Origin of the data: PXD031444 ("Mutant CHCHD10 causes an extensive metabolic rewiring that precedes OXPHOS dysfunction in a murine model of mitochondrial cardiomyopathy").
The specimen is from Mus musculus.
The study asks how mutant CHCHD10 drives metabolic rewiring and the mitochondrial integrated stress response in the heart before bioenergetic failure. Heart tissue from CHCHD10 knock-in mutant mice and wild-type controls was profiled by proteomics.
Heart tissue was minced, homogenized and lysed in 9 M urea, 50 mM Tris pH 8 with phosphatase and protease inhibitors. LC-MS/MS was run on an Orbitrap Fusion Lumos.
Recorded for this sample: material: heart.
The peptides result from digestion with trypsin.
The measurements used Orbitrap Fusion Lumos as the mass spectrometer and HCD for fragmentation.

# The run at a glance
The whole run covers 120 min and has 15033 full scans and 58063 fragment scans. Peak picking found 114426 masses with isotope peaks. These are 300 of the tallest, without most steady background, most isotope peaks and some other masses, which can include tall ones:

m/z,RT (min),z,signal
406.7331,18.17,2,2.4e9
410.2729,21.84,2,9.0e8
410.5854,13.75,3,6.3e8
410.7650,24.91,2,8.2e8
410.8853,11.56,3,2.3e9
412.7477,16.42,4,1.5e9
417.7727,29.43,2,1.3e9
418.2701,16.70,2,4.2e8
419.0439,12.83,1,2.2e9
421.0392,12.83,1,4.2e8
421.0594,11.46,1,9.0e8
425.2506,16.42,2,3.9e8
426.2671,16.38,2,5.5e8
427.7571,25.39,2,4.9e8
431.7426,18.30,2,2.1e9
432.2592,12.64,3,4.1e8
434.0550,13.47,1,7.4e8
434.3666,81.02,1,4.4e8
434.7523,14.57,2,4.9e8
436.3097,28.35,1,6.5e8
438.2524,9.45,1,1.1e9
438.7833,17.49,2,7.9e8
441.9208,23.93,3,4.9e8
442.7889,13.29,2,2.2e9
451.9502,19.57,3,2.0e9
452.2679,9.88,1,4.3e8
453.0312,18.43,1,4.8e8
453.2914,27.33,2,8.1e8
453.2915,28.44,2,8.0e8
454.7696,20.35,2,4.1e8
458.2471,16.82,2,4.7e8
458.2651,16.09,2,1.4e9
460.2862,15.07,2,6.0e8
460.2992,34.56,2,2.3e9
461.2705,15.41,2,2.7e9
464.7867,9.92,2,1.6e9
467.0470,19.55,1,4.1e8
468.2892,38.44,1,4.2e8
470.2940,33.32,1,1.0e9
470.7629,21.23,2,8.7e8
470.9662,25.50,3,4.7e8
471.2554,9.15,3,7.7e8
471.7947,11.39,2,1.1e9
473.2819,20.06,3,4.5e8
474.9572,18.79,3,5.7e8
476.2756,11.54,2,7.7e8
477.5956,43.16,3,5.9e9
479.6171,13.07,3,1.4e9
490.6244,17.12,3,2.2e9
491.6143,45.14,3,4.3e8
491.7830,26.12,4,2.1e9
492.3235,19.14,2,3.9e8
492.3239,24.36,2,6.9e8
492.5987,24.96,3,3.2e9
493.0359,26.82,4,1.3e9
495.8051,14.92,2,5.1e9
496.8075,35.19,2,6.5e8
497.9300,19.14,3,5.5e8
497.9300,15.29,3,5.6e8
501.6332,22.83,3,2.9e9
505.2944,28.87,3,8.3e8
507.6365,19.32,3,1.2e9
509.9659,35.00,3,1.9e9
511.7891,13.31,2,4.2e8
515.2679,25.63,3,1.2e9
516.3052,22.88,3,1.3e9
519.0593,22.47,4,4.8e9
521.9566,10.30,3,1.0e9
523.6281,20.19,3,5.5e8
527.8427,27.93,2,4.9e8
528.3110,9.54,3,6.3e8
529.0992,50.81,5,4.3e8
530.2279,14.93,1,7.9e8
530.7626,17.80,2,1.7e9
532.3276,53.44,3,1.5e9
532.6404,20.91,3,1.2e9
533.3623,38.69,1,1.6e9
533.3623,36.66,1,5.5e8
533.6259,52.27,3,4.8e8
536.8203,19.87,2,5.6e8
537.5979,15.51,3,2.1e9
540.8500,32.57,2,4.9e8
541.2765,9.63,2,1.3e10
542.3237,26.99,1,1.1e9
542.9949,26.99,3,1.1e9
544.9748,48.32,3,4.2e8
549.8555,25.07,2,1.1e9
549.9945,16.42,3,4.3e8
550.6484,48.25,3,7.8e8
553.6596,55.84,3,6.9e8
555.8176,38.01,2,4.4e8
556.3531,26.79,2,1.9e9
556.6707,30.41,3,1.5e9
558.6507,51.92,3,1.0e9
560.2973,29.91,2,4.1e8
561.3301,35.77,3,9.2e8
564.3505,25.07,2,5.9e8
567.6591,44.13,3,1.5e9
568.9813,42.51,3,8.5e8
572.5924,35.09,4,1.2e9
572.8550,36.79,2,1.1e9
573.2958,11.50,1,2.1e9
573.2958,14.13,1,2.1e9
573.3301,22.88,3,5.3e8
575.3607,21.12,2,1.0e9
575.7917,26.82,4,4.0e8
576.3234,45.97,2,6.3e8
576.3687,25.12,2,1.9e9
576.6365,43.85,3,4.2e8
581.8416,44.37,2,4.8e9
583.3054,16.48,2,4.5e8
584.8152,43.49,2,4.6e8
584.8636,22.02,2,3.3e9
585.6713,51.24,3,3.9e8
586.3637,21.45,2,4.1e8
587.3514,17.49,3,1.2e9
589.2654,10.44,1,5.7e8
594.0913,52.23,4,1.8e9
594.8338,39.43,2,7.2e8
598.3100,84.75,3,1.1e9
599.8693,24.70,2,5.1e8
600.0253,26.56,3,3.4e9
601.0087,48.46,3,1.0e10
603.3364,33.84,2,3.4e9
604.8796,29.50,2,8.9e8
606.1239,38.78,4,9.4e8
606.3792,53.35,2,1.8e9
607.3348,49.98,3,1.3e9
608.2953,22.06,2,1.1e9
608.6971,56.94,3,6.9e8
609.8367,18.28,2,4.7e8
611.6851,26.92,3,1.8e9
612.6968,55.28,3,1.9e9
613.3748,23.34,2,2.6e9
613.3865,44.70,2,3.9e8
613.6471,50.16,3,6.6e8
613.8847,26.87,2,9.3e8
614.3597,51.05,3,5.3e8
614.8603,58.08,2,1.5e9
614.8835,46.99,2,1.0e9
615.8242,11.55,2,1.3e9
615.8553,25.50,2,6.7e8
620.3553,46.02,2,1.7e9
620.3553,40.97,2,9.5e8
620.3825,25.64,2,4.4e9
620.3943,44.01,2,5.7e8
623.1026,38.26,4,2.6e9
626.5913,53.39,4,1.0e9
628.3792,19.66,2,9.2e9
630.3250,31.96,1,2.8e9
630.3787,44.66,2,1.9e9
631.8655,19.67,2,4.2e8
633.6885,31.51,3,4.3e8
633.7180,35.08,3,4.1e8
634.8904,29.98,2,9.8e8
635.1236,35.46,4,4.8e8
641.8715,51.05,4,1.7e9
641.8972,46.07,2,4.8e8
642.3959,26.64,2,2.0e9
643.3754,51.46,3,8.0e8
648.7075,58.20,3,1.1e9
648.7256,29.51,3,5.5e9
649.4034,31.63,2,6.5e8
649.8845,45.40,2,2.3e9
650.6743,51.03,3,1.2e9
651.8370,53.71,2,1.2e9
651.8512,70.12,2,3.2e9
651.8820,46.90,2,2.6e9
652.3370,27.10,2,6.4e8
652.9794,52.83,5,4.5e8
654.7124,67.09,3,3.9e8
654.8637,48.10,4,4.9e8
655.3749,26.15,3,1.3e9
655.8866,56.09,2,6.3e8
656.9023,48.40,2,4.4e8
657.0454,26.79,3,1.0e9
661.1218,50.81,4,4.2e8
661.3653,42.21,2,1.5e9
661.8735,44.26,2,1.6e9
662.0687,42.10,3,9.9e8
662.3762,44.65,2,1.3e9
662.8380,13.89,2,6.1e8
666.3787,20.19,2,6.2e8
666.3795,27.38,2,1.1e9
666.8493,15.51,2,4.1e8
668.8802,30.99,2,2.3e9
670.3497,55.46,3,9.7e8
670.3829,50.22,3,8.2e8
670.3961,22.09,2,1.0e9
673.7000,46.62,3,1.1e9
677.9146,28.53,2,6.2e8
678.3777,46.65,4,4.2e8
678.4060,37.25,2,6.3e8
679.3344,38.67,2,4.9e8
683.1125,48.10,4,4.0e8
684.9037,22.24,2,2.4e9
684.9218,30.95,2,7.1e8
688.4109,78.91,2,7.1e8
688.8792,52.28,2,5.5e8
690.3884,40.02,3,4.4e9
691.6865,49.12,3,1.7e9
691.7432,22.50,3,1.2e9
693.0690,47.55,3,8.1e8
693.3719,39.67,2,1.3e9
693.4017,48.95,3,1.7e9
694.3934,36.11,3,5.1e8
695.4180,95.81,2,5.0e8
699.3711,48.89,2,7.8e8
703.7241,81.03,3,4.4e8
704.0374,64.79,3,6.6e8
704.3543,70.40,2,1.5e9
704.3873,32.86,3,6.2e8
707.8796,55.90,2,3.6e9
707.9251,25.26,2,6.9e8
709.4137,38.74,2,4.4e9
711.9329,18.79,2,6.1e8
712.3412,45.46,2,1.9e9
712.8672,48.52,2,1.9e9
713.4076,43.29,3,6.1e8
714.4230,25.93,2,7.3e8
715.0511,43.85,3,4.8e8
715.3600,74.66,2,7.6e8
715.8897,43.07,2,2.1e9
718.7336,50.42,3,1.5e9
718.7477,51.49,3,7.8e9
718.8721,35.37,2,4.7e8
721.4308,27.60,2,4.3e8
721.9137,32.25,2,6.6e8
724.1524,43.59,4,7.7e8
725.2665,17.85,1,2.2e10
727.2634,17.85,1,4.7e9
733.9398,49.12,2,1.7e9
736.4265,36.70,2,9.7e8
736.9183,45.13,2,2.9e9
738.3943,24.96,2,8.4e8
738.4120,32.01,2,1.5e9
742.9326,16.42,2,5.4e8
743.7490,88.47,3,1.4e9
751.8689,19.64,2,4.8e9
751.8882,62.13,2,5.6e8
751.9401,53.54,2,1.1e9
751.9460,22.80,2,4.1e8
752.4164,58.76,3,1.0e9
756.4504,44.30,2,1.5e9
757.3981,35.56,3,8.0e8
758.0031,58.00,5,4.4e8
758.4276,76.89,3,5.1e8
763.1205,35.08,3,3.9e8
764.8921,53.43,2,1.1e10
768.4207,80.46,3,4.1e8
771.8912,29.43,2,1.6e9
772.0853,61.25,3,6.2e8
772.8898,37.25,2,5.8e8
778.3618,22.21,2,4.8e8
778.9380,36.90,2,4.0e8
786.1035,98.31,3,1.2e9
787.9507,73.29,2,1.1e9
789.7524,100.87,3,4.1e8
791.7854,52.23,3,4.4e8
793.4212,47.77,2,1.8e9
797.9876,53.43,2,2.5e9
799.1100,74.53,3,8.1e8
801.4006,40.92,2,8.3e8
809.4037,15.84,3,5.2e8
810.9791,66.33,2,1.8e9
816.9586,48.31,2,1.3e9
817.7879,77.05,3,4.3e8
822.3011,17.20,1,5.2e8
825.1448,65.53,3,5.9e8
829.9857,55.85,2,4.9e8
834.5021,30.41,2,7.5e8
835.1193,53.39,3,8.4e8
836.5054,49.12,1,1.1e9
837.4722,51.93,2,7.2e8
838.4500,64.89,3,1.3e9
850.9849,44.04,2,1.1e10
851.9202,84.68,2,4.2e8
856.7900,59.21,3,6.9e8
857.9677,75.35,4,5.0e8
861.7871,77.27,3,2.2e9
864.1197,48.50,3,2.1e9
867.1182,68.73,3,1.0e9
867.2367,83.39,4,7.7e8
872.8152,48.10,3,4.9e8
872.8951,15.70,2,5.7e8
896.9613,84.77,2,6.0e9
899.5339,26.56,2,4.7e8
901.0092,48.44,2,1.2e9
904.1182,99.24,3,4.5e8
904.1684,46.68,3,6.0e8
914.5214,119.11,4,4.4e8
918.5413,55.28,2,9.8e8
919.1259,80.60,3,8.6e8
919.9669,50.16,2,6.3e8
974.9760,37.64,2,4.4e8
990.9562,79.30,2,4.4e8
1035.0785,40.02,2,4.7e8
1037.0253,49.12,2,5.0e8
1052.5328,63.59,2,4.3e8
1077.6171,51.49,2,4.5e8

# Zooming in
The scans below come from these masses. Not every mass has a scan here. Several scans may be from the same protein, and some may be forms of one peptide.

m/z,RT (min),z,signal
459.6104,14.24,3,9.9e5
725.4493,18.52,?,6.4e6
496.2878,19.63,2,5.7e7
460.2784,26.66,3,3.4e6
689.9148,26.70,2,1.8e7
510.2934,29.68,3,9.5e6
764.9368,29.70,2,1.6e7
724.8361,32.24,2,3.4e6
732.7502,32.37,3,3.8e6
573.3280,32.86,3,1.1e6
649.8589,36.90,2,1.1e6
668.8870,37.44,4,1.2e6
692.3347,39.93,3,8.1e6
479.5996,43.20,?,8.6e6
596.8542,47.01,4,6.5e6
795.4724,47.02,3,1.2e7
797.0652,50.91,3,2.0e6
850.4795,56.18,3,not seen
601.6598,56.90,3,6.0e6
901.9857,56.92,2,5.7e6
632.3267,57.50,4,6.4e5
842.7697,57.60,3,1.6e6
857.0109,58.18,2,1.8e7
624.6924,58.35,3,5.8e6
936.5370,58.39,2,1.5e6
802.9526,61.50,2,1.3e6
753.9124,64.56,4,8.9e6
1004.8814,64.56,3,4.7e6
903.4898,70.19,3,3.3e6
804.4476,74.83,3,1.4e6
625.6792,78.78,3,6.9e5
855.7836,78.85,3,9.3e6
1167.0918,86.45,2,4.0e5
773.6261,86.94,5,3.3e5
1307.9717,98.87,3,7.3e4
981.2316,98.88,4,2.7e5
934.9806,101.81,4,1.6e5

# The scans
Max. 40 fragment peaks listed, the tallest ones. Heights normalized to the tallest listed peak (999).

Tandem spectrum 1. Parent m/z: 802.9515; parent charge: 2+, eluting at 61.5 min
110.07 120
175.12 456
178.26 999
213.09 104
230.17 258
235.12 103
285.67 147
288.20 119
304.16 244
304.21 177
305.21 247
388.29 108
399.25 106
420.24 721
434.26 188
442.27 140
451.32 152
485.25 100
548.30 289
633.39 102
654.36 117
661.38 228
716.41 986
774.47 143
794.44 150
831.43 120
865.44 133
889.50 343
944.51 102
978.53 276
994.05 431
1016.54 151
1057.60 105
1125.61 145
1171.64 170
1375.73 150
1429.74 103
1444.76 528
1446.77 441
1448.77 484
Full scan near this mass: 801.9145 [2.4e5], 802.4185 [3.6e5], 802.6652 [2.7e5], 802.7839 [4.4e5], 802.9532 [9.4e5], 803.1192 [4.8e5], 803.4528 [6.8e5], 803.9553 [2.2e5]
Fragment annotation: 175.12 = y1, 716.41 = y6, 831.43 = y7, 944.51 = y8, 1057.60 = y9, 1171.64 = y10, 434.26 = b1, 548.30 = b2, 661.38 = b3, 774.47 = b4, 889.50 = b5, 485.25 = y4-NH3, 633.39 = a3, 794.44 = precursor-NH3++, 305.21 = cleaved tag
Putative IDs:
1. (+304.21)-ENIIDLTNVNR [99%]

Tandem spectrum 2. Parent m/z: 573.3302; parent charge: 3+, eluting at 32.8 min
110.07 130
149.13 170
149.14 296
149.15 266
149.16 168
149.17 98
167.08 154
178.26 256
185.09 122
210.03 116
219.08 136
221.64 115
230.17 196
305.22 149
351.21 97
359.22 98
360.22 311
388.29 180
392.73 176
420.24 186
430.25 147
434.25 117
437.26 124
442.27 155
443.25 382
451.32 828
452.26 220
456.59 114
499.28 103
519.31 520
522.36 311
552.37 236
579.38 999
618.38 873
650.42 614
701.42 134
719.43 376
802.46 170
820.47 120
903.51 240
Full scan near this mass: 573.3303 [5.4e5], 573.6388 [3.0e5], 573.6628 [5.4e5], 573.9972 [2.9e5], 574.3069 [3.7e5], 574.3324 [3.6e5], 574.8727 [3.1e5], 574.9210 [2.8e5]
Fragment annotation: 451.32 = y1, 522.36 = y2, 579.38 = y3, 650.42 = y4, 420.24 = b1, 519.31 = b2, 618.38 = b3, 719.43 = b4, 820.47 = b5, 701.42 = b4-H2O, 802.46 = b5-H2O, 903.51 = b6-H2O, 219.08 = internal M(+15.99)A, 305.22 = cleaved tag
Putative IDs:
1. (+304.21)-DVVTTTM(+15.99)AGAK(+304.21) [99%]

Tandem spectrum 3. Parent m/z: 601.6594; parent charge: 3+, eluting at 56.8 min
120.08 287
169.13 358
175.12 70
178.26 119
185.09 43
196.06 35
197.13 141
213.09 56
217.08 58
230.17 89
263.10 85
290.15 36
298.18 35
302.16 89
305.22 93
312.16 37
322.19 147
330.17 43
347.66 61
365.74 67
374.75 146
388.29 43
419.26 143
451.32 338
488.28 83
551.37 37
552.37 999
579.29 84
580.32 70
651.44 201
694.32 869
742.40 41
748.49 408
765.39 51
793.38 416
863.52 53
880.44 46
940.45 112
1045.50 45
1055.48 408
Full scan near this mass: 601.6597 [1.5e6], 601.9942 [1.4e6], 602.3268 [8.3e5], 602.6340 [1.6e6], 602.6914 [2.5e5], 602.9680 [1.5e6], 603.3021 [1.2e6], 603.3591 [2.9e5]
Fragment annotation: 451.32 = y1, 552.37 = y2, 651.44 = y3, 748.49 = y4, 374.75 = y4++, 863.52 = y5, 419.26 = b1, 579.29 = b2, 694.32 = b3, 793.38 = b4, 940.45 = b5, 1055.48 = b6, 365.74 = y4-H2O++, 765.39 = a4, 169.13 = internal PV-CO, 185.09 = internal DP-CO, 197.13 = internal PV, 213.09 = internal DP, 263.10 = internal FD, 298.18 = internal PVT, 312.16 = internal DPV, 120.08 = immonium F, 305.22 = cleaved tag
Putative IDs:
1. (+304.21)-NC(+57.02)DVFDPVTK(+304.21) [99%]

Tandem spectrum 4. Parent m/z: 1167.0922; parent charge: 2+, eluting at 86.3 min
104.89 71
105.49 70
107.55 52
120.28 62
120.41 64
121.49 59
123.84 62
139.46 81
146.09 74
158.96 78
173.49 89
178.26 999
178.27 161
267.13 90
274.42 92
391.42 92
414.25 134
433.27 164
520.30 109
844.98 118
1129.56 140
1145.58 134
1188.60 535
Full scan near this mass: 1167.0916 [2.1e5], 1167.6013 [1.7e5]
Fragment annotation: -
Putative IDs: no reliable match

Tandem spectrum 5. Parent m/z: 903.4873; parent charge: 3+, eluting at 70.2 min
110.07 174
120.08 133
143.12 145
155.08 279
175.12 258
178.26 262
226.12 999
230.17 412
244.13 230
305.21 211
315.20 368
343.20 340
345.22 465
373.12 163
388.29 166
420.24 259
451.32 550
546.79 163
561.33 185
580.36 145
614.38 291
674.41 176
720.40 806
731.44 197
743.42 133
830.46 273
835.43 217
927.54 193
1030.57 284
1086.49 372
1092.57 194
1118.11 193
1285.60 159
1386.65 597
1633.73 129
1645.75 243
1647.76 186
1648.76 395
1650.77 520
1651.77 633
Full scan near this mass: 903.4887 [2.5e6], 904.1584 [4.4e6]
Fragment annotation: 451.32 = y1, 614.38 = y2, 743.42 = y3, 830.46 = y4, 1030.57 = y6, 1118.11 = y14++, 244.13 = b3, 343.20 = b4, 155.08 = b2-H2O, 226.12 = b3-H2O, 315.20 = a4, 120.08 = immonium F, 305.21 = cleaved tag
Putative IDs:
1. ATAVMPDGQFK(+304.21)DISLSEYK(+304.21) [90%]

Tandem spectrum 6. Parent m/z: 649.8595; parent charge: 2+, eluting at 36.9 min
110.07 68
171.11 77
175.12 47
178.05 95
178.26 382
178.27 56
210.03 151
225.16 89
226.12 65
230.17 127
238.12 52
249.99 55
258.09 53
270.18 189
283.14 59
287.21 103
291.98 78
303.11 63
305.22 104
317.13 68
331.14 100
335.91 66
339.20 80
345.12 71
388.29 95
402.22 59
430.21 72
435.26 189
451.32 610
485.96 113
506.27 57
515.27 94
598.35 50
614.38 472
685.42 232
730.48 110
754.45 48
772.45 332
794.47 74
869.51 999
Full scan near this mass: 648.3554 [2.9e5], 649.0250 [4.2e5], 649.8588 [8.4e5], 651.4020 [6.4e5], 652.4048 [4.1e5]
Fragment annotation: 451.32 = y1, 614.38 = y2, 685.42 = y3, 772.45 = y4, 869.51 = y5, 435.26 = y5++, 515.27 = y6++, 171.11 = b2, 270.18 = b3, 430.21 = b4, 754.45 = y4-H2O, 506.27 = y6-H2O++, 402.22 = a4, 258.09 = internal C(+57.02)P, 317.13 = internal GVC(+57.02), 345.12 = internal C(+57.02)PS, 305.22 = cleaved tag
Putative IDs:
1. IGVC(+57.02)PSAYK(+304.21) [99%]

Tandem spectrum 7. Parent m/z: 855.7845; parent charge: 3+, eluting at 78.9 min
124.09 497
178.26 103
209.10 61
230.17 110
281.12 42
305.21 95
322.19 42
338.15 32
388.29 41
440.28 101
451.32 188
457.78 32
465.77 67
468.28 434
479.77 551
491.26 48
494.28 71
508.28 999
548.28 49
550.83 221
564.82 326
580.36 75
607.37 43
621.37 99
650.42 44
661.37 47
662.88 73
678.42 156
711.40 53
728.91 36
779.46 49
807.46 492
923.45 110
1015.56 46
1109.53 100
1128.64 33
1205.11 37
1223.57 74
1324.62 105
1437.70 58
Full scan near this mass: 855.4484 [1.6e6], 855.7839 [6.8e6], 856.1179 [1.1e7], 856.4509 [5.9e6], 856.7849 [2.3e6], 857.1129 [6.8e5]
Fragment annotation: 621.37 = y11++, 468.28 = b1, 923.45 = b5, 1324.62 = b8, 661.37 = b3-H2O, 440.28 = a1, 305.21 = cleaved tag
Putative IDs:
1. (+304.21)-YNPEN(+0.98)NTWTLIAPMNVARR [10%]
2. (+304.21)-YNPENNTWTLIAPMNVARR isolated at M+1 [5%]
3. (+304.21)-YN(+0.98)PENNTWTLIAPMNVARR [5%]

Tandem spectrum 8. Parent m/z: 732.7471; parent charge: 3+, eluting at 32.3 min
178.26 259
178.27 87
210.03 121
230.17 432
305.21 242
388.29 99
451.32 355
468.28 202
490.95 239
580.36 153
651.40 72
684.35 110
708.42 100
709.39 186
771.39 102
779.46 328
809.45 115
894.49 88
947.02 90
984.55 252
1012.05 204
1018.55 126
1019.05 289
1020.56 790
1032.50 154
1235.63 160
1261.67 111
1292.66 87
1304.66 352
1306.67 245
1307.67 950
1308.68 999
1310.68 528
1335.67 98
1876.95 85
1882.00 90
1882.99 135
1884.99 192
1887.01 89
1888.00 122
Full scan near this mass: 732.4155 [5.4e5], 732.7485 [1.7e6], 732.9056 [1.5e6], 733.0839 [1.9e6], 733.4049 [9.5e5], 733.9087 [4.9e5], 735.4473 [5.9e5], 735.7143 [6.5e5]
Fragment annotation: 451.32 = y1, 580.36 = y2, 708.42 = y3, 779.46 = y4, 894.49 = y5, 468.28 = b1, 684.35 = b3, 771.39 = b4, 709.39 = b7++, 305.21 = cleaved tag
Putative IDs:
1. (+304.21)-YSESVK(+304.21)DAQEK(+304.21) [99%]

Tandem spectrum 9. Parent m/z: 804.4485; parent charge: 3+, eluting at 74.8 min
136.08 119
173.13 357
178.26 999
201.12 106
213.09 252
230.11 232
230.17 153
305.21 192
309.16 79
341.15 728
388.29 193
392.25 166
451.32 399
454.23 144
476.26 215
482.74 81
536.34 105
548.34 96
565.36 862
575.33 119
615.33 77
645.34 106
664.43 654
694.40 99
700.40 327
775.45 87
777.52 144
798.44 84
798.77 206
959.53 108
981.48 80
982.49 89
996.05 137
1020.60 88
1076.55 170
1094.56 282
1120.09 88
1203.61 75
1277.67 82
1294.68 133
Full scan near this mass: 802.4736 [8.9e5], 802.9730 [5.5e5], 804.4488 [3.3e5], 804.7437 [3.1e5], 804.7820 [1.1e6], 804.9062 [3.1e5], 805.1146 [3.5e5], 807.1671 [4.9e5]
Fragment annotation: 451.32 = y1, 565.36 = y2, 664.43 = y3, 777.52 = y4, 1020.60 = y6, 201.12 = b2, 775.45 = b8, 1094.56 = b11, 1294.68 = b13, 548.34 = y2-NH3, 1076.55 = b11-H2O, 173.13 = a2, 798.44 = precursor-H2O+++, 798.77 = precursor-NH3+++, 213.09 = internal PD, 341.15 = internal PDQ, 454.23 = internal LPDQ, 476.26 = internal PLAGH, 575.33 = internal PLAGHV, 305.21 = cleaved tag
Putative IDs:
1. TVPLAGHVGFDSLPDQLVNK(+304.21) [90%]

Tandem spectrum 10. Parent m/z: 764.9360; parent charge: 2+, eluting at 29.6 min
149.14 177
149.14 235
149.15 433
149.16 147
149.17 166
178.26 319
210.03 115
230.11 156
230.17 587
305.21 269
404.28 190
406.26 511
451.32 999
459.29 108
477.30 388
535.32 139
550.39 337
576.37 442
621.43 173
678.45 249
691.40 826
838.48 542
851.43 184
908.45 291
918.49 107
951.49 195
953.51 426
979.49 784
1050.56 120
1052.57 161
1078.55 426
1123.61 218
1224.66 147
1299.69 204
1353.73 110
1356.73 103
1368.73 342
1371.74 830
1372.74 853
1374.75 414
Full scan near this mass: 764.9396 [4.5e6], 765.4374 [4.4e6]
Fragment annotation: 451.32 = y1, 550.39 = y2, 621.43 = y3, 678.45 = y4, 838.48 = y5, 953.51 = y6, 1052.57 = y7, 1123.61 = y8, 406.26 = b1, 477.30 = b2, 576.37 = b3, 691.40 = b4, 851.43 = b5, 908.45 = b6, 979.49 = b7, 1078.55 = b8, 459.29 = b2-H2O, 951.49 = a7, 1050.56 = a8, 305.21 = cleaved tag
Putative IDs:
1. (+304.21)-TAVDC(+57.02)GAVK(+304.21) [99%]

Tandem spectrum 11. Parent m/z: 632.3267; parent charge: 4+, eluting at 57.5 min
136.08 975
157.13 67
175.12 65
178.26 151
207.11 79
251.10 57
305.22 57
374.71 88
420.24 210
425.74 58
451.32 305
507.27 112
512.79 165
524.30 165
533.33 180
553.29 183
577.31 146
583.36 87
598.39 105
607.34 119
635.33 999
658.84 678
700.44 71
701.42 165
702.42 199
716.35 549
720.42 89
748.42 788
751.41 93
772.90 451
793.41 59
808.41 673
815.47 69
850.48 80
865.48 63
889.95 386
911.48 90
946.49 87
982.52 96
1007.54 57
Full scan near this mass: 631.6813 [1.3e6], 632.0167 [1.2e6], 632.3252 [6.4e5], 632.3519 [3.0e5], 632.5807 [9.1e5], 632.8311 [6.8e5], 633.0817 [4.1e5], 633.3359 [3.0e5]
Fragment annotation: 175.12 = y1, 553.29 = y5, 512.79 = y9++, 577.31 = y10++, 658.84 = y11++, 716.35 = y12++, 772.90 = y13++, 808.41 = y14++, 889.95 = y15++, 946.49 = y16++, 420.24 = b1, 507.27 = b2, 635.33 = b3, 748.42 = b4, 911.48 = b5, 982.52 = b6, 793.41 = y7-NH3, 1007.54 = y9-NH3, 607.34 = a3, 720.42 = a4, 136.08 = immonium Y, 305.22 = cleaved tag
Putative IDs:
1. (+304.21)-DSQLYALDYETLTRPHSGR [99%]

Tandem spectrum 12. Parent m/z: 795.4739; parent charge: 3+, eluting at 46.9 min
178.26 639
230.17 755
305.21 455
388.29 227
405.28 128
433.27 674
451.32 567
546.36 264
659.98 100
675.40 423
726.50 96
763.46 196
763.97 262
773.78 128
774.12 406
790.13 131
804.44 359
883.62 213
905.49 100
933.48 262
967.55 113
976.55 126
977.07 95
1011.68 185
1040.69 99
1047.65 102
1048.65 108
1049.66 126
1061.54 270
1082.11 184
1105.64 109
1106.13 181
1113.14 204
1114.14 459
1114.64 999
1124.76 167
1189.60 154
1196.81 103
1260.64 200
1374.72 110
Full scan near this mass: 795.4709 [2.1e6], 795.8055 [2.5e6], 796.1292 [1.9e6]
Fragment annotation: 451.32 = y1, 883.62 = y2, 1011.68 = y3, 1124.76 = y4, 433.27 = b1, 546.36 = b2, 675.40 = b3, 804.44 = b4, 933.48 = b5, 1061.54 = b6, 1189.60 = b7, 1260.64 = b8, 967.55 = b11++, 405.28 = a1, 905.49 = a5, 305.21 = cleaved tag
Putative IDs:
1. (+304.21)-QLEEEQQALQK(+304.21)K(+304.21) [99%]

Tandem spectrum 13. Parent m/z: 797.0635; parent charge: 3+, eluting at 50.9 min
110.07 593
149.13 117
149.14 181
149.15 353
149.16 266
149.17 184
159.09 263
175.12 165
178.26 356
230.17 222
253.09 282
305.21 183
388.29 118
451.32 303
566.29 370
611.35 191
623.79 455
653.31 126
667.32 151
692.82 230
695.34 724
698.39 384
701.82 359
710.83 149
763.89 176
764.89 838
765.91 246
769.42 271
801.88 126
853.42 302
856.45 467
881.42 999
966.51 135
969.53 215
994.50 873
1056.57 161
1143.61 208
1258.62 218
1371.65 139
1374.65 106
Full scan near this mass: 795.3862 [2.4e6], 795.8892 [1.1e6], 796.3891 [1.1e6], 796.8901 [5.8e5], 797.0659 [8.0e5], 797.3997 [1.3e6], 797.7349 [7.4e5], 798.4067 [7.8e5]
Fragment annotation: 451.32 = y1, 611.35 = y2, 698.39 = y3, 769.42 = y4, 856.45 = y5, 969.53 = y6, 1056.57 = y7, 1143.61 = y8, 1258.62 = y9, 566.29 = b2, 695.34 = b3, 881.42 = b4, 994.50 = b5, 623.79 = b7++, 667.32 = b8++, 710.83 = b9++, 701.82 = b9-H2O++, 801.88 = b11-H2O++, 853.42 = a4, 966.51 = a5, 253.09 = internal HD, 110.07 = immonium H, 159.09 = immonium W, 305.21 = cleaved tag
Putative IDs:
1. (+304.21)-TC(+57.02)EWIHDSSLSASC(+57.02)K(+304.21) [99%]

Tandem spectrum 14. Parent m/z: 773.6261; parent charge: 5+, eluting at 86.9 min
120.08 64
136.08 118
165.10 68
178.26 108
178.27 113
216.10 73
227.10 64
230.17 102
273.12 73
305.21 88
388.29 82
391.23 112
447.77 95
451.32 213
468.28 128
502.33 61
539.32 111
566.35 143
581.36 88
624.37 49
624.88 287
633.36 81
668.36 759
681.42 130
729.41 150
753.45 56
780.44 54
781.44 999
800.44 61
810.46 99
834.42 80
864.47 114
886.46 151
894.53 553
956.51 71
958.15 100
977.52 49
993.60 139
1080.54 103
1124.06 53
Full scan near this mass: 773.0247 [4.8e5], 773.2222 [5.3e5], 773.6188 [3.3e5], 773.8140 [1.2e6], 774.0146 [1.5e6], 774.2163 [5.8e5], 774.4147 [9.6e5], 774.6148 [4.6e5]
Fragment annotation: 539.32 = b2, 668.36 = b3, 781.44 = b4, 894.53 = b5, 993.60 = b6, 753.45 = a4, 273.12 = internal SNA, 120.08 = immonium F, 305.21 = cleaved tag
Putative IDs:
1. (+304.21)-FSELIVNN(+0.98)ATEELLVK(+304.21)GLSNAC(+57.02)ALLPDPAR [25%]
2. (+304.21)-FSELIVNNATEELLVK(+304.21)GLSN(+0.98)AC(+57.02)ALLPDPAR [15%]
3. (+304.21)-FSELIVN(+0.98)NATEELLVK(+304.21)GLSNAC(+57.02)ALLPDPAR [15%]

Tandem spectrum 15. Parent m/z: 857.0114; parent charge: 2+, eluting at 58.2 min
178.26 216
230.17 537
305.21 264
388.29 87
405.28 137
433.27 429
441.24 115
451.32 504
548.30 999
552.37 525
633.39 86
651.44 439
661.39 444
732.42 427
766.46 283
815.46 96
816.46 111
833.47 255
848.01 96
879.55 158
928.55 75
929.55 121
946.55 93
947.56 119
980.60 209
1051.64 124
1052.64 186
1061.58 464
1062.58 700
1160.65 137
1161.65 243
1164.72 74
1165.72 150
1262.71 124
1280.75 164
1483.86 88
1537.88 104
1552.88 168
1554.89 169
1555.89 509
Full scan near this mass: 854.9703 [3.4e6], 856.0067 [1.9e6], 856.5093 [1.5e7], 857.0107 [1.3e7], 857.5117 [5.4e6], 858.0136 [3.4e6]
Fragment annotation: 451.32 = y1, 552.37 = y2, 651.44 = y3, 766.46 = y4, 879.55 = y5, 980.60 = y6, 1051.64 = y7, 1164.72 = y8, 433.27 = b1, 548.30 = b2, 661.39 = b3, 732.42 = b4, 833.47 = b5, 946.55 = b6, 1061.58 = b7, 1160.65 = b8, 1262.71 = y9-NH3, 815.46 = b5-H2O, 928.55 = b6-H2O, 405.28 = a1, 633.39 = a3, 305.21 = cleaved tag, 816.46 = b5-H2O 13C, 929.55 = b6-H2O 13C, 947.56 = b6 13C, 1052.64 = y7 13C, 1062.58 = b7 13C, 1161.65 = b8 13C, 1165.72 = y8 13C
Putative IDs:
1. (+304.21)-QDLATLDVTK(+304.21) isolated at M+1 [90%]

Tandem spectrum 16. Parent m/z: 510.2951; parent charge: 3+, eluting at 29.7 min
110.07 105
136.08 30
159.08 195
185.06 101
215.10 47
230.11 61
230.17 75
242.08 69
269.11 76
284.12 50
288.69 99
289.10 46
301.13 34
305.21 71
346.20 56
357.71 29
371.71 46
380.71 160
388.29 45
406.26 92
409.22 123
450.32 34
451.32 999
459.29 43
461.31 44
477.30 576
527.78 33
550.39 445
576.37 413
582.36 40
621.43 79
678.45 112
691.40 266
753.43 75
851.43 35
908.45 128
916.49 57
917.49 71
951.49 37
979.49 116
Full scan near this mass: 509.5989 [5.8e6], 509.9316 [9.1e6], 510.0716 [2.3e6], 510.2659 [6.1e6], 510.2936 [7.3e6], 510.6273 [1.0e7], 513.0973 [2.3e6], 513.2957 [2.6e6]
The same neutral mass as scan 10, at another charge and at about the same time. Recurring here: scan 10's b4, b5, b6, b7, y1, y2, y3 and y4.
Fragment annotation: 451.32 = y1, 550.39 = y2, 621.43 = y3, 678.45 = y4, 406.26 = b1, 477.30 = b2, 576.37 = b3, 691.40 = b4, 851.43 = b5, 908.45 = b6, 979.49 = b7, 459.29 = b2-H2O, 951.49 = a7, 215.10 = internal VD, 289.10 = internal C(+57.02)GA, 305.21 = cleaved tag
Putative IDs:
1. (+304.21)-TAVDC(+57.02)GAVK(+304.21) [99%]

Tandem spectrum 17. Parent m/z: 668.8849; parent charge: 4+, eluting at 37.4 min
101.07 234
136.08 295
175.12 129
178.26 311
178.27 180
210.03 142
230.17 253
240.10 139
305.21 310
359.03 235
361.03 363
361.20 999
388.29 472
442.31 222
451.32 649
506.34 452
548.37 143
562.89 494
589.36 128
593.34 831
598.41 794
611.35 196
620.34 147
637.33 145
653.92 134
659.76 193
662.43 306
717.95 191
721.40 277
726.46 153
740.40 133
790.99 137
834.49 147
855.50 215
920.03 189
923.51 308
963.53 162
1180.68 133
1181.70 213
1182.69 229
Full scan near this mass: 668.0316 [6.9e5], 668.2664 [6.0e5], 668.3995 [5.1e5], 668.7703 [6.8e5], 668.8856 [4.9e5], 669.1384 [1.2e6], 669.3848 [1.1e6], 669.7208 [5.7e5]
Compared with scan 12, the neutral mass is about 288.11 Da heavier. Recurring here: scan 12's y1. Moved by the same mass: that scan's b1 to 721.40 (b3 here), b2 to 834.49 (b4 here), b3 to 963.53 (b5 here).
Fragment annotation: 451.32 = y1, 442.31 = y2++, 506.34 = y3++, 562.89 = y4++, 598.41 = y5++, 662.43 = y6++, 726.46 = y7++, 790.99 = y8++, 855.50 = y9++, 920.03 = y10++, 593.34 = b2, 721.40 = b3, 361.20 = b3++, 834.49 = b4, 963.53 = b5, 653.92 = y6-NH3++, 717.95 = y7-NH3++, 101.07 = immonium Q, 305.21 = cleaved tag
Putative IDs:
1. C(+57.02)K(+304.21)QLEEEQQALQK(+304.21)K(+304.21) [99%]

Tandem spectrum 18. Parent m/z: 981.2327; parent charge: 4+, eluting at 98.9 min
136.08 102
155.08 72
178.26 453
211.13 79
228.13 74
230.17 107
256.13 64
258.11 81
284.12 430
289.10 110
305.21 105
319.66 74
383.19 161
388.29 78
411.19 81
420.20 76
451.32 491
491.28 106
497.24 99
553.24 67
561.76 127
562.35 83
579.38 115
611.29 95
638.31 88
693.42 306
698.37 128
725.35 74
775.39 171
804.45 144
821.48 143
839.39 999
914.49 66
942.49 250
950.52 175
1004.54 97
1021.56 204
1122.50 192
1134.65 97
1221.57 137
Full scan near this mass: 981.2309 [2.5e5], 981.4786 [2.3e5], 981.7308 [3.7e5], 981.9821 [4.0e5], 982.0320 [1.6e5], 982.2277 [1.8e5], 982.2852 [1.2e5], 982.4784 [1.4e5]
Fragment annotation: 451.32 = y1, 579.38 = y2, 693.42 = y3, 821.48 = y4, 950.52 = y5, 1021.56 = y6, 1134.65 = y7, 491.28 = b2, 638.31 = b3, 725.35 = b4, 839.39 = b5, 1122.50 = b8, 1221.57 = b9, 562.35 = y2-NH3, 804.45 = y4-NH3, 1004.54 = y6-NH3, 775.39 = b5-CH4SO, 155.08 = internal PG, 228.13 = internal LN, 258.11 = internal QE, 284.12 = internal PGE, 289.10 = internal C(+57.02)Q, 383.19 = internal PGEV, 136.08 = immonium Y, 305.21 = cleaved tag
Putative IDs:
1. (+304.21)-GEM(+15.99)SNPGEVC(+57.02)SALNLC(+57.02)QSLQEYLAEQNQK(+304.21) [90%]

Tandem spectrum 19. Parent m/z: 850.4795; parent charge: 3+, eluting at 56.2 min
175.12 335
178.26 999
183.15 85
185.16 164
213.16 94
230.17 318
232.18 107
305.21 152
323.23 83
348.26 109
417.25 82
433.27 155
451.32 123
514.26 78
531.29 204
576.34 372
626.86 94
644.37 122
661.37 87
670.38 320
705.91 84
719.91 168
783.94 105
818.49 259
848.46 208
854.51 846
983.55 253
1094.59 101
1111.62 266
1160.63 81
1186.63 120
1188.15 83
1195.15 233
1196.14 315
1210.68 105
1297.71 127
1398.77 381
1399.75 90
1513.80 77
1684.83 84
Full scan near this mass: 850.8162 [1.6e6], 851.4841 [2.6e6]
Fragment annotation: 175.12 = y1, 417.25 = y3, 531.29 = y4, 644.37 = y5, 854.51 = y7, 983.55 = y8, 1111.62 = y9, 1210.68 = y10, 1297.71 = y11, 1398.77 = y12, 1513.80 = y13, 433.27 = b1, 576.34 = b5++, 626.86 = b6++, 670.38 = b7++, 719.91 = b8++, 783.94 = b9++, 848.46 = b10++, 1188.15 = b16++, 514.26 = y4-NH3, 1094.59 = y9-NH3, 661.37 = b7-H2O++, 305.21 = cleaved tag
Putative IDs:
1. (+304.21)-QK(+304.21)NGDTSVQEPLLNLER [99%]

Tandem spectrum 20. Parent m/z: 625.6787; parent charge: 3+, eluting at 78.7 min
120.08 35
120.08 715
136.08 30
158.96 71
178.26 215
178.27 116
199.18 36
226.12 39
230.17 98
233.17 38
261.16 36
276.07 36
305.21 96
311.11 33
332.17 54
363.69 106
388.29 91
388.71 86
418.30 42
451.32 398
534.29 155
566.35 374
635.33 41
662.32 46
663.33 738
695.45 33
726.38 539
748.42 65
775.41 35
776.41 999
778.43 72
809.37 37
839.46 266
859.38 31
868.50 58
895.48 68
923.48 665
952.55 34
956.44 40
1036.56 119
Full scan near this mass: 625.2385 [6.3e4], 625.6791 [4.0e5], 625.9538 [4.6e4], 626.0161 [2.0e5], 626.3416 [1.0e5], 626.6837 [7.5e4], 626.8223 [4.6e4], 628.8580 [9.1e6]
Fragment annotation: 451.32 = y1, 566.35 = y2, 726.38 = y3, 363.69 = y3++, 839.46 = y4, 952.55 = y5, 534.29 = b3, 663.33 = b4, 776.41 = b5, 923.48 = b6, 1036.56 = b7, 635.33 = a4, 748.42 = a5, 895.48 = a6, 233.17 = internal IF-CO, 261.16 = internal IF, 276.07 = internal C(+57.02)D, 120.08 = immonium F, 305.21 = cleaved tag
Putative IDs:
1. (+304.21)-GGDEIFLLC(+57.02)DK(+304.21) [99%]

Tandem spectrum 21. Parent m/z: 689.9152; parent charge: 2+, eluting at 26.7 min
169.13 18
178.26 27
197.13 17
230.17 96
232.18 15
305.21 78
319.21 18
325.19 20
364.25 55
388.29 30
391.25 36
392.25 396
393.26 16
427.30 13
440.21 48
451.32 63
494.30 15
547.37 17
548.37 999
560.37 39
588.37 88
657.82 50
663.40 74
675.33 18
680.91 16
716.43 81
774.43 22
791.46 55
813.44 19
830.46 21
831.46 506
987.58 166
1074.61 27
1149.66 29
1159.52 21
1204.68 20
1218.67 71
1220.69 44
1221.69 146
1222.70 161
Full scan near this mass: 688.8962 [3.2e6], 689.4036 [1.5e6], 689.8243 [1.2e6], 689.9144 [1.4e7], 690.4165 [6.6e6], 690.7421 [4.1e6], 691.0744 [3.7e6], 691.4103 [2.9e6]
Fragment annotation: 451.32 = y1, 548.37 = y2, 663.40 = y3, 791.46 = y4, 987.58 = y6, 494.30 = y6++, 392.25 = b1, 588.37 = b3, 716.43 = b4, 831.46 = b5, 774.43 = y4-NH3, 813.44 = b5-H2O, 364.25 = a1, 560.37 = a3, 680.91 = precursor-H2O++, 169.13 = internal PV-CO, 197.13 = internal PV, 325.19 = internal PVQ, 440.21 = internal PVQD, 305.21 = cleaved tag
Putative IDs:
1. (+304.21)-SPVQDPK(+304.21) [98%]

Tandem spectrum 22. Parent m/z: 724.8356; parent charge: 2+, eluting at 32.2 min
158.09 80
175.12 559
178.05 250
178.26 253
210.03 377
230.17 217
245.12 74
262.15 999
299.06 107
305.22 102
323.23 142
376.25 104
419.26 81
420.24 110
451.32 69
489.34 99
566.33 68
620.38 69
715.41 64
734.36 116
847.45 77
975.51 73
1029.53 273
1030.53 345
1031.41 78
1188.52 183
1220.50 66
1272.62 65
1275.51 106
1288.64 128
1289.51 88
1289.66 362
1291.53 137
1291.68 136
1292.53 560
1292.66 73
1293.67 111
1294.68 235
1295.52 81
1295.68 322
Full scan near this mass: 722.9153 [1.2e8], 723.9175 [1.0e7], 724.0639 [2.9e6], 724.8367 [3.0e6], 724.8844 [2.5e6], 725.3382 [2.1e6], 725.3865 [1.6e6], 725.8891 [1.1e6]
Fragment annotation: 175.12 = y1, 262.15 = y2, 419.26 = b1, 566.33 = b2, 158.09 = y1-NH3, 245.12 = y2-NH3, 305.22 = cleaved tag
Putative IDs:
1. (+304.21)-NFASC(+57.02)MGDSR [90%]
Probably mixed in: (+304.21)-DGQELQIADR/2 at m/z 724.89, with 715.41 = y6, 734.36 = b4, 847.45 = b5, 975.51 = b6, 1029.53 = y9

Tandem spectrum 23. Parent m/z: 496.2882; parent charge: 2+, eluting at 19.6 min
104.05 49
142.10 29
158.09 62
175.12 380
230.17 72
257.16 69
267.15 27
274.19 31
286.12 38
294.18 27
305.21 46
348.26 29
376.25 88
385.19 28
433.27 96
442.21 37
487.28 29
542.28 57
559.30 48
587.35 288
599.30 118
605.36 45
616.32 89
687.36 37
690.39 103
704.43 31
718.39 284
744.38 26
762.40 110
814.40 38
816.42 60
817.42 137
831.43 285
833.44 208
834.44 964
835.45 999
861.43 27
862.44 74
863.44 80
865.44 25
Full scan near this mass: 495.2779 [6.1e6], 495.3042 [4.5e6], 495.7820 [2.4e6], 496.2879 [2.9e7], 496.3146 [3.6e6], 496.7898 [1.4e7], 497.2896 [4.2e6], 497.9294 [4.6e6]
Fragment annotation: 175.12 = y1, 274.19 = y2, 559.30 = y5, 616.32 = y6, 376.25 = b1, 433.27 = b2, 587.35 = b4, 718.39 = b5, 158.09 = y1-NH3, 257.16 = y2-NH3, 542.28 = y5-NH3, 599.30 = y6-NH3, 348.26 = a1, 690.39 = a5, 487.28 = precursor-H2O++, 286.12 = internal PGM, 385.19 = internal PGMV, 104.05 = immonium M, 305.21 = cleaved tag
Putative IDs:
1. (+304.21)-AGPGMVR [99%]

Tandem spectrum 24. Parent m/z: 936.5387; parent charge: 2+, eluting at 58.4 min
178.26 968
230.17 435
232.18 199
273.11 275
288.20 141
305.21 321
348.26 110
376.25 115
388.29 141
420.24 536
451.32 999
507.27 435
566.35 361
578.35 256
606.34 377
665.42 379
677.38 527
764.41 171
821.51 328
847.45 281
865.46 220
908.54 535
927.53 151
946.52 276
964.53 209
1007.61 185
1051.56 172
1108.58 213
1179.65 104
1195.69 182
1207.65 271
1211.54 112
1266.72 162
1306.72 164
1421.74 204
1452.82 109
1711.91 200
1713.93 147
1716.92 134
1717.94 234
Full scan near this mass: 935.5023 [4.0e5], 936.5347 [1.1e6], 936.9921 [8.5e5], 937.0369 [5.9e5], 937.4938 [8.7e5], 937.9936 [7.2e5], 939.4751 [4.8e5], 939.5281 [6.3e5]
Fragment annotation: 451.32 = y1, 566.35 = y2, 665.42 = y3, 821.51 = y5, 908.54 = y6, 1007.61 = y7, 1195.69 = y9, 1266.72 = y10, 1452.82 = y12, 420.24 = b1, 507.27 = b2, 606.34 = b3, 677.38 = b4, 764.41 = b5, 865.46 = b6, 964.53 = b7, 1051.56 = b8, 1108.58 = b9, 1207.65 = b10, 1306.72 = b11, 1421.74 = b12, 847.45 = b6-H2O, 946.52 = b7-H2O, 578.35 = a3, 1179.65 = a10, 927.53 = precursor-H2O++, 305.21 = cleaved tag
Putative IDs:
1. (+304.21)-DSVASTVSGVVDK(+304.21) [90%]

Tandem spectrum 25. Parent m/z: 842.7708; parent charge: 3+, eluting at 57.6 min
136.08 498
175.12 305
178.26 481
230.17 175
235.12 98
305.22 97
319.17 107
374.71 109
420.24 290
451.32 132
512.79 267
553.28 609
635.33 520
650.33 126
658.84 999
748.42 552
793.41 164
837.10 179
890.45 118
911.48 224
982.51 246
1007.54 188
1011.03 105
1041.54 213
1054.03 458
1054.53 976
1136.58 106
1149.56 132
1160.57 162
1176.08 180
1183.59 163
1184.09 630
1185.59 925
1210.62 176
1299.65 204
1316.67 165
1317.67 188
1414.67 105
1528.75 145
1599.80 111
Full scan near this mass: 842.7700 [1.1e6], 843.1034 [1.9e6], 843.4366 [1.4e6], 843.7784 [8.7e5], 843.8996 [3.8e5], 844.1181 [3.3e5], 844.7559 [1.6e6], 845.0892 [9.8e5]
The same neutral mass as scan 11, in a different charge state and at about the same time. The peaks in common include scan 11's b3, b4, b5, b6, y1, y5, y9++ and y11++.
Fragment annotation: 175.12 = y1, 319.17 = y3, 553.28 = y5, 512.79 = y9++, 1316.67 = y11, 658.84 = y11++, 1054.03 = y18++, 420.24 = b1, 635.33 = b3, 748.42 = b4, 911.48 = b5, 982.51 = b6, 1210.62 = b8, 793.41 = y7-NH3, 1007.54 = y9-NH3, 1136.58 = y10-NH3, 1299.65 = y11-NH3, 1414.67 = y12-NH3, 235.12 = internal PH, 136.08 = immonium Y, 305.22 = cleaved tag, 1054.53 = y18++ 13C, 1317.67 = y11 13C
Putative IDs:
1. (+304.21)-DSQLYALDYETLTRPHSGR [99%]

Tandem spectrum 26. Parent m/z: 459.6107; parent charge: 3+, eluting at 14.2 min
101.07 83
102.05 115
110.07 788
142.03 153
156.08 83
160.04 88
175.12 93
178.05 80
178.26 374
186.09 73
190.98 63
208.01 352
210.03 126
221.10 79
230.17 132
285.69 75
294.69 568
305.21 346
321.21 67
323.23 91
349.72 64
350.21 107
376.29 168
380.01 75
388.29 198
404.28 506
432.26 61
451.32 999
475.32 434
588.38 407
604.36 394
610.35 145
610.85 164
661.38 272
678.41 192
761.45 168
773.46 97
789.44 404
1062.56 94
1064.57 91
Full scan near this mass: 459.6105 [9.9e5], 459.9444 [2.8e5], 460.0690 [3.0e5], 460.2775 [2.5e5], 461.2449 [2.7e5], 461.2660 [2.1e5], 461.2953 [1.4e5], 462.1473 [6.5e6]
Fragment annotation: 451.32 = y1, 588.38 = y2, 294.69 = y2++, 773.46 = y4, 404.28 = b1, 475.32 = b2, 604.36 = b3, 661.38 = b4, 789.44 = b5, 350.21 = y3-NH3++, 376.29 = a1, 761.45 = a5, 186.09 = internal GQ, 101.07 = immonium Q, 102.05 = immonium E, 110.07 = immonium H, 305.21 = cleaved tag
Putative IDs:
1. (+304.21)-VAEGQHK(+304.21) [99%]

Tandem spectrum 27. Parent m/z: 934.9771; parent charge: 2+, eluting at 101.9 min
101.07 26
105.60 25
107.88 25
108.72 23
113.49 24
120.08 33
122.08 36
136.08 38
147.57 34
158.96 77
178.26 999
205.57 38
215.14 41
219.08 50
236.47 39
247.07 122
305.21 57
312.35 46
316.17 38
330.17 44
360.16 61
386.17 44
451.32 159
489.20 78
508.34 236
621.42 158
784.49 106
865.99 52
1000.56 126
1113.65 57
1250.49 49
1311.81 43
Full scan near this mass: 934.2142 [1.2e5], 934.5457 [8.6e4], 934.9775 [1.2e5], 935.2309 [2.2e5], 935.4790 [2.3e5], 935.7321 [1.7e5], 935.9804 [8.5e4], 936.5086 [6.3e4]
Fragment annotation: -
Putative IDs: not identified

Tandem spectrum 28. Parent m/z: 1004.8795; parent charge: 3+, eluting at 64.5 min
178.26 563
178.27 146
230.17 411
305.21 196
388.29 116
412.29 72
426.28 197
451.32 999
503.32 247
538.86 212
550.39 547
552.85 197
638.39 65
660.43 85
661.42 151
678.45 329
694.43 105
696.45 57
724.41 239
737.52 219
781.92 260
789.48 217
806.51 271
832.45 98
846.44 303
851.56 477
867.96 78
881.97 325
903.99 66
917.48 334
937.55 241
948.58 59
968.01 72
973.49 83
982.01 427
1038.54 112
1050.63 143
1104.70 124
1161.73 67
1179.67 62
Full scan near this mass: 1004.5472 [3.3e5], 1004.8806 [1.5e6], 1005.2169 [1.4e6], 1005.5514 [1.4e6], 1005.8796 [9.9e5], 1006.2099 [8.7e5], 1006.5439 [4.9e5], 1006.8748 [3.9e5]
Fragment annotation: 451.32 = y1, 550.39 = y2, 678.45 = y3, 806.51 = y4, 937.55 = y5, 1050.63 = y6, 1179.67 = y7, 737.52 = b1, 851.56 = b2, 426.28 = b2++, 503.32 = b4++, 1104.70 = b5, 552.85 = b5++, 638.39 = b7++, 724.41 = b9++, 781.92 = b10++, 846.44 = b11++, 881.97 = b12++, 917.48 = b13++, 982.01 = b14++, 1038.54 = b15++, 660.43 = y3-H2O, 661.42 = y3-NH3, 789.48 = y4-NH3, 973.49 = b14-NH3++, 305.21 = cleaved tag
Putative IDs:
1. (+304.21)-K(+304.21)NPGVGNGDDEAAELMQQVK(+304.21) [99%]

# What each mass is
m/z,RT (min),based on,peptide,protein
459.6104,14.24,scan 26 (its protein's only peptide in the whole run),(+304.21)-VAEGQHK(+304.21),Lonp2 (rests on one peptide)
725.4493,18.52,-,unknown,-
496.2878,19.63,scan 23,(+304.21)-AGPGMVR,Mapre1
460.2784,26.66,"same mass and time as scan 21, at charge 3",(+304.21)-SPVQDPK(+304.21),Psap
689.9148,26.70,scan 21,(+304.21)-SPVQDPK(+304.21),Psap
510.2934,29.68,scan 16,(+304.21)-TAVDC(+57.02)GAVK(+304.21),Psap
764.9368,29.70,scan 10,(+304.21)-TAVDC(+57.02)GAVK(+304.21),Psap
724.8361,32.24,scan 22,(+304.21)-NFASC(+57.02)MGDSR,Ivns1abp
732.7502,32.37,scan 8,(+304.21)-YSESVK(+304.21)DAQEK(+304.21),Tpm2
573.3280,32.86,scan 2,(+304.21)-DVVTTTM(+15.99)AGAK(+304.21),Plin2
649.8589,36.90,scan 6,IGVC(+57.02)PSAYK(+304.21),Psap
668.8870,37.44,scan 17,C(+57.02)K(+304.21)QLEEEQQALQK(+304.21)K(+304.21),Tpm2
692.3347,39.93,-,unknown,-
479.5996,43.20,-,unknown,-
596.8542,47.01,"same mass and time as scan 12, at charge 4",(+304.21)-QLEEEQQALQK(+304.21)K(+304.21),Tpm2
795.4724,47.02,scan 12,(+304.21)-QLEEEQQALQK(+304.21)K(+304.21),Tpm2
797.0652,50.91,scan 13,(+304.21)-TC(+57.02)EWIHDSSLSASC(+57.02)K(+304.21),Psap
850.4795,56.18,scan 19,(+304.21)-QK(+304.21)NGDTSVQEPLLNLER,Mrps34
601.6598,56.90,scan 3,(+304.21)-NC(+57.02)DVFDPVTK(+304.21),Ivns1abp
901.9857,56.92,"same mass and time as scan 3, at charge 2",(+304.21)-NC(+57.02)DVFDPVTK(+304.21),Ivns1abp
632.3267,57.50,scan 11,(+304.21)-DSQLYALDYETLTRPHSGR,Mrps34
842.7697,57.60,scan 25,(+304.21)-DSQLYALDYETLTRPHSGR,Mrps34
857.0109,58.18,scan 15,(+304.21)-QDLATLDVTK(+304.21) isolated at M+1,Eif2s3x (or a close relative)
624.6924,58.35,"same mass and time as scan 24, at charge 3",(+304.21)-DSVASTVSGVVDK(+304.21),Plin2
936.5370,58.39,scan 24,(+304.21)-DSVASTVSGVVDK(+304.21),Plin2
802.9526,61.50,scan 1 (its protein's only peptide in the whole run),(+304.21)-ENIIDLTNVNR,Mup3 (rests on one peptide)
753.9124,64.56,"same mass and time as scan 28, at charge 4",(+304.21)-K(+304.21)NPGVGNGDDEAAELMQQVK(+304.21),Mapre1
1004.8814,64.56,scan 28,(+304.21)-K(+304.21)NPGVGNGDDEAAELMQQVK(+304.21),Mapre1
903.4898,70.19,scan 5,ATAVMPDGQFK(+304.21)DISLSEYK(+304.21),Prdx1
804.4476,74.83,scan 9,TVPLAGHVGFDSLPDQLVNK(+304.21),Septin6
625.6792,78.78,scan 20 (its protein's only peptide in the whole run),(+304.21)-GGDEIFLLC(+57.02)DK(+304.21),Rel (or a close relative) (rests on one peptide)
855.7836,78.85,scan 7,(+304.21)-YNPEN(+0.98)NTWTLIAPMNVARR (only a guess),"Ivns1abp, if the peptide is right"
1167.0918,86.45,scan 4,unknown,-
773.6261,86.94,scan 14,(+304.21)-FSELIVNN(+0.98)ATEELLVK(+304.21)GLSNAC(+57.02)ALLPDPAR (only a guess),"Psap, if the peptide is right"
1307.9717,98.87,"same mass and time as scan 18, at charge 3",(+304.21)-GEM(+15.99)SNPGEVC(+57.02)SALNLC(+57.02)QSLQEYLAEQNQK(+304.21),Psap
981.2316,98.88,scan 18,(+304.21)-GEM(+15.99)SNPGEVC(+57.02)SALNLC(+57.02)QSLQEYLAEQNQK(+304.21),Psap
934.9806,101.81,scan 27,unknown,-

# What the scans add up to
- Scans 2 and 24: 2 peptides of Perilipin-2 (Plin2, P43883). These scans cover residues 117-140 of its 425 residues.
- Scans 3 and 22: 2 peptides of Influenza virus NS1A-binding protein homolog (Ivns1abp, Q920Q8). These scans cover residues 139-148 and 481-490 of its 642 residues. Scan 7 may belong here too.
- Scans 6, 10, 13, 16, 18 and 21: 5 peptides of Prosaposin (Psap, Q61207). These scans cover residues 17-23, 38-46, 93-107, 123-151 and 512-520 of its 557 residues. Scan 14 may belong here too.
- Scans 8, 12 and 17: 3 peptides of Tropomyosin beta chain (Tpm2, P58774). These scans cover residues 36-49 and 60-70 of its 284 residues.
- Scans 11, 19 and 25: 2 peptides of Small ribosomal subunit protein mS34 (Mrps34, Q9JIK9). These scans cover residues 30-48 and 179-195 of its 218 residues.
- Scans 23 and 28: 2 peptides of Microtubule-associated protein RP/EB family member 1 (Mapre1, Q61166). These scans cover residues 175-201 of its 268 residues.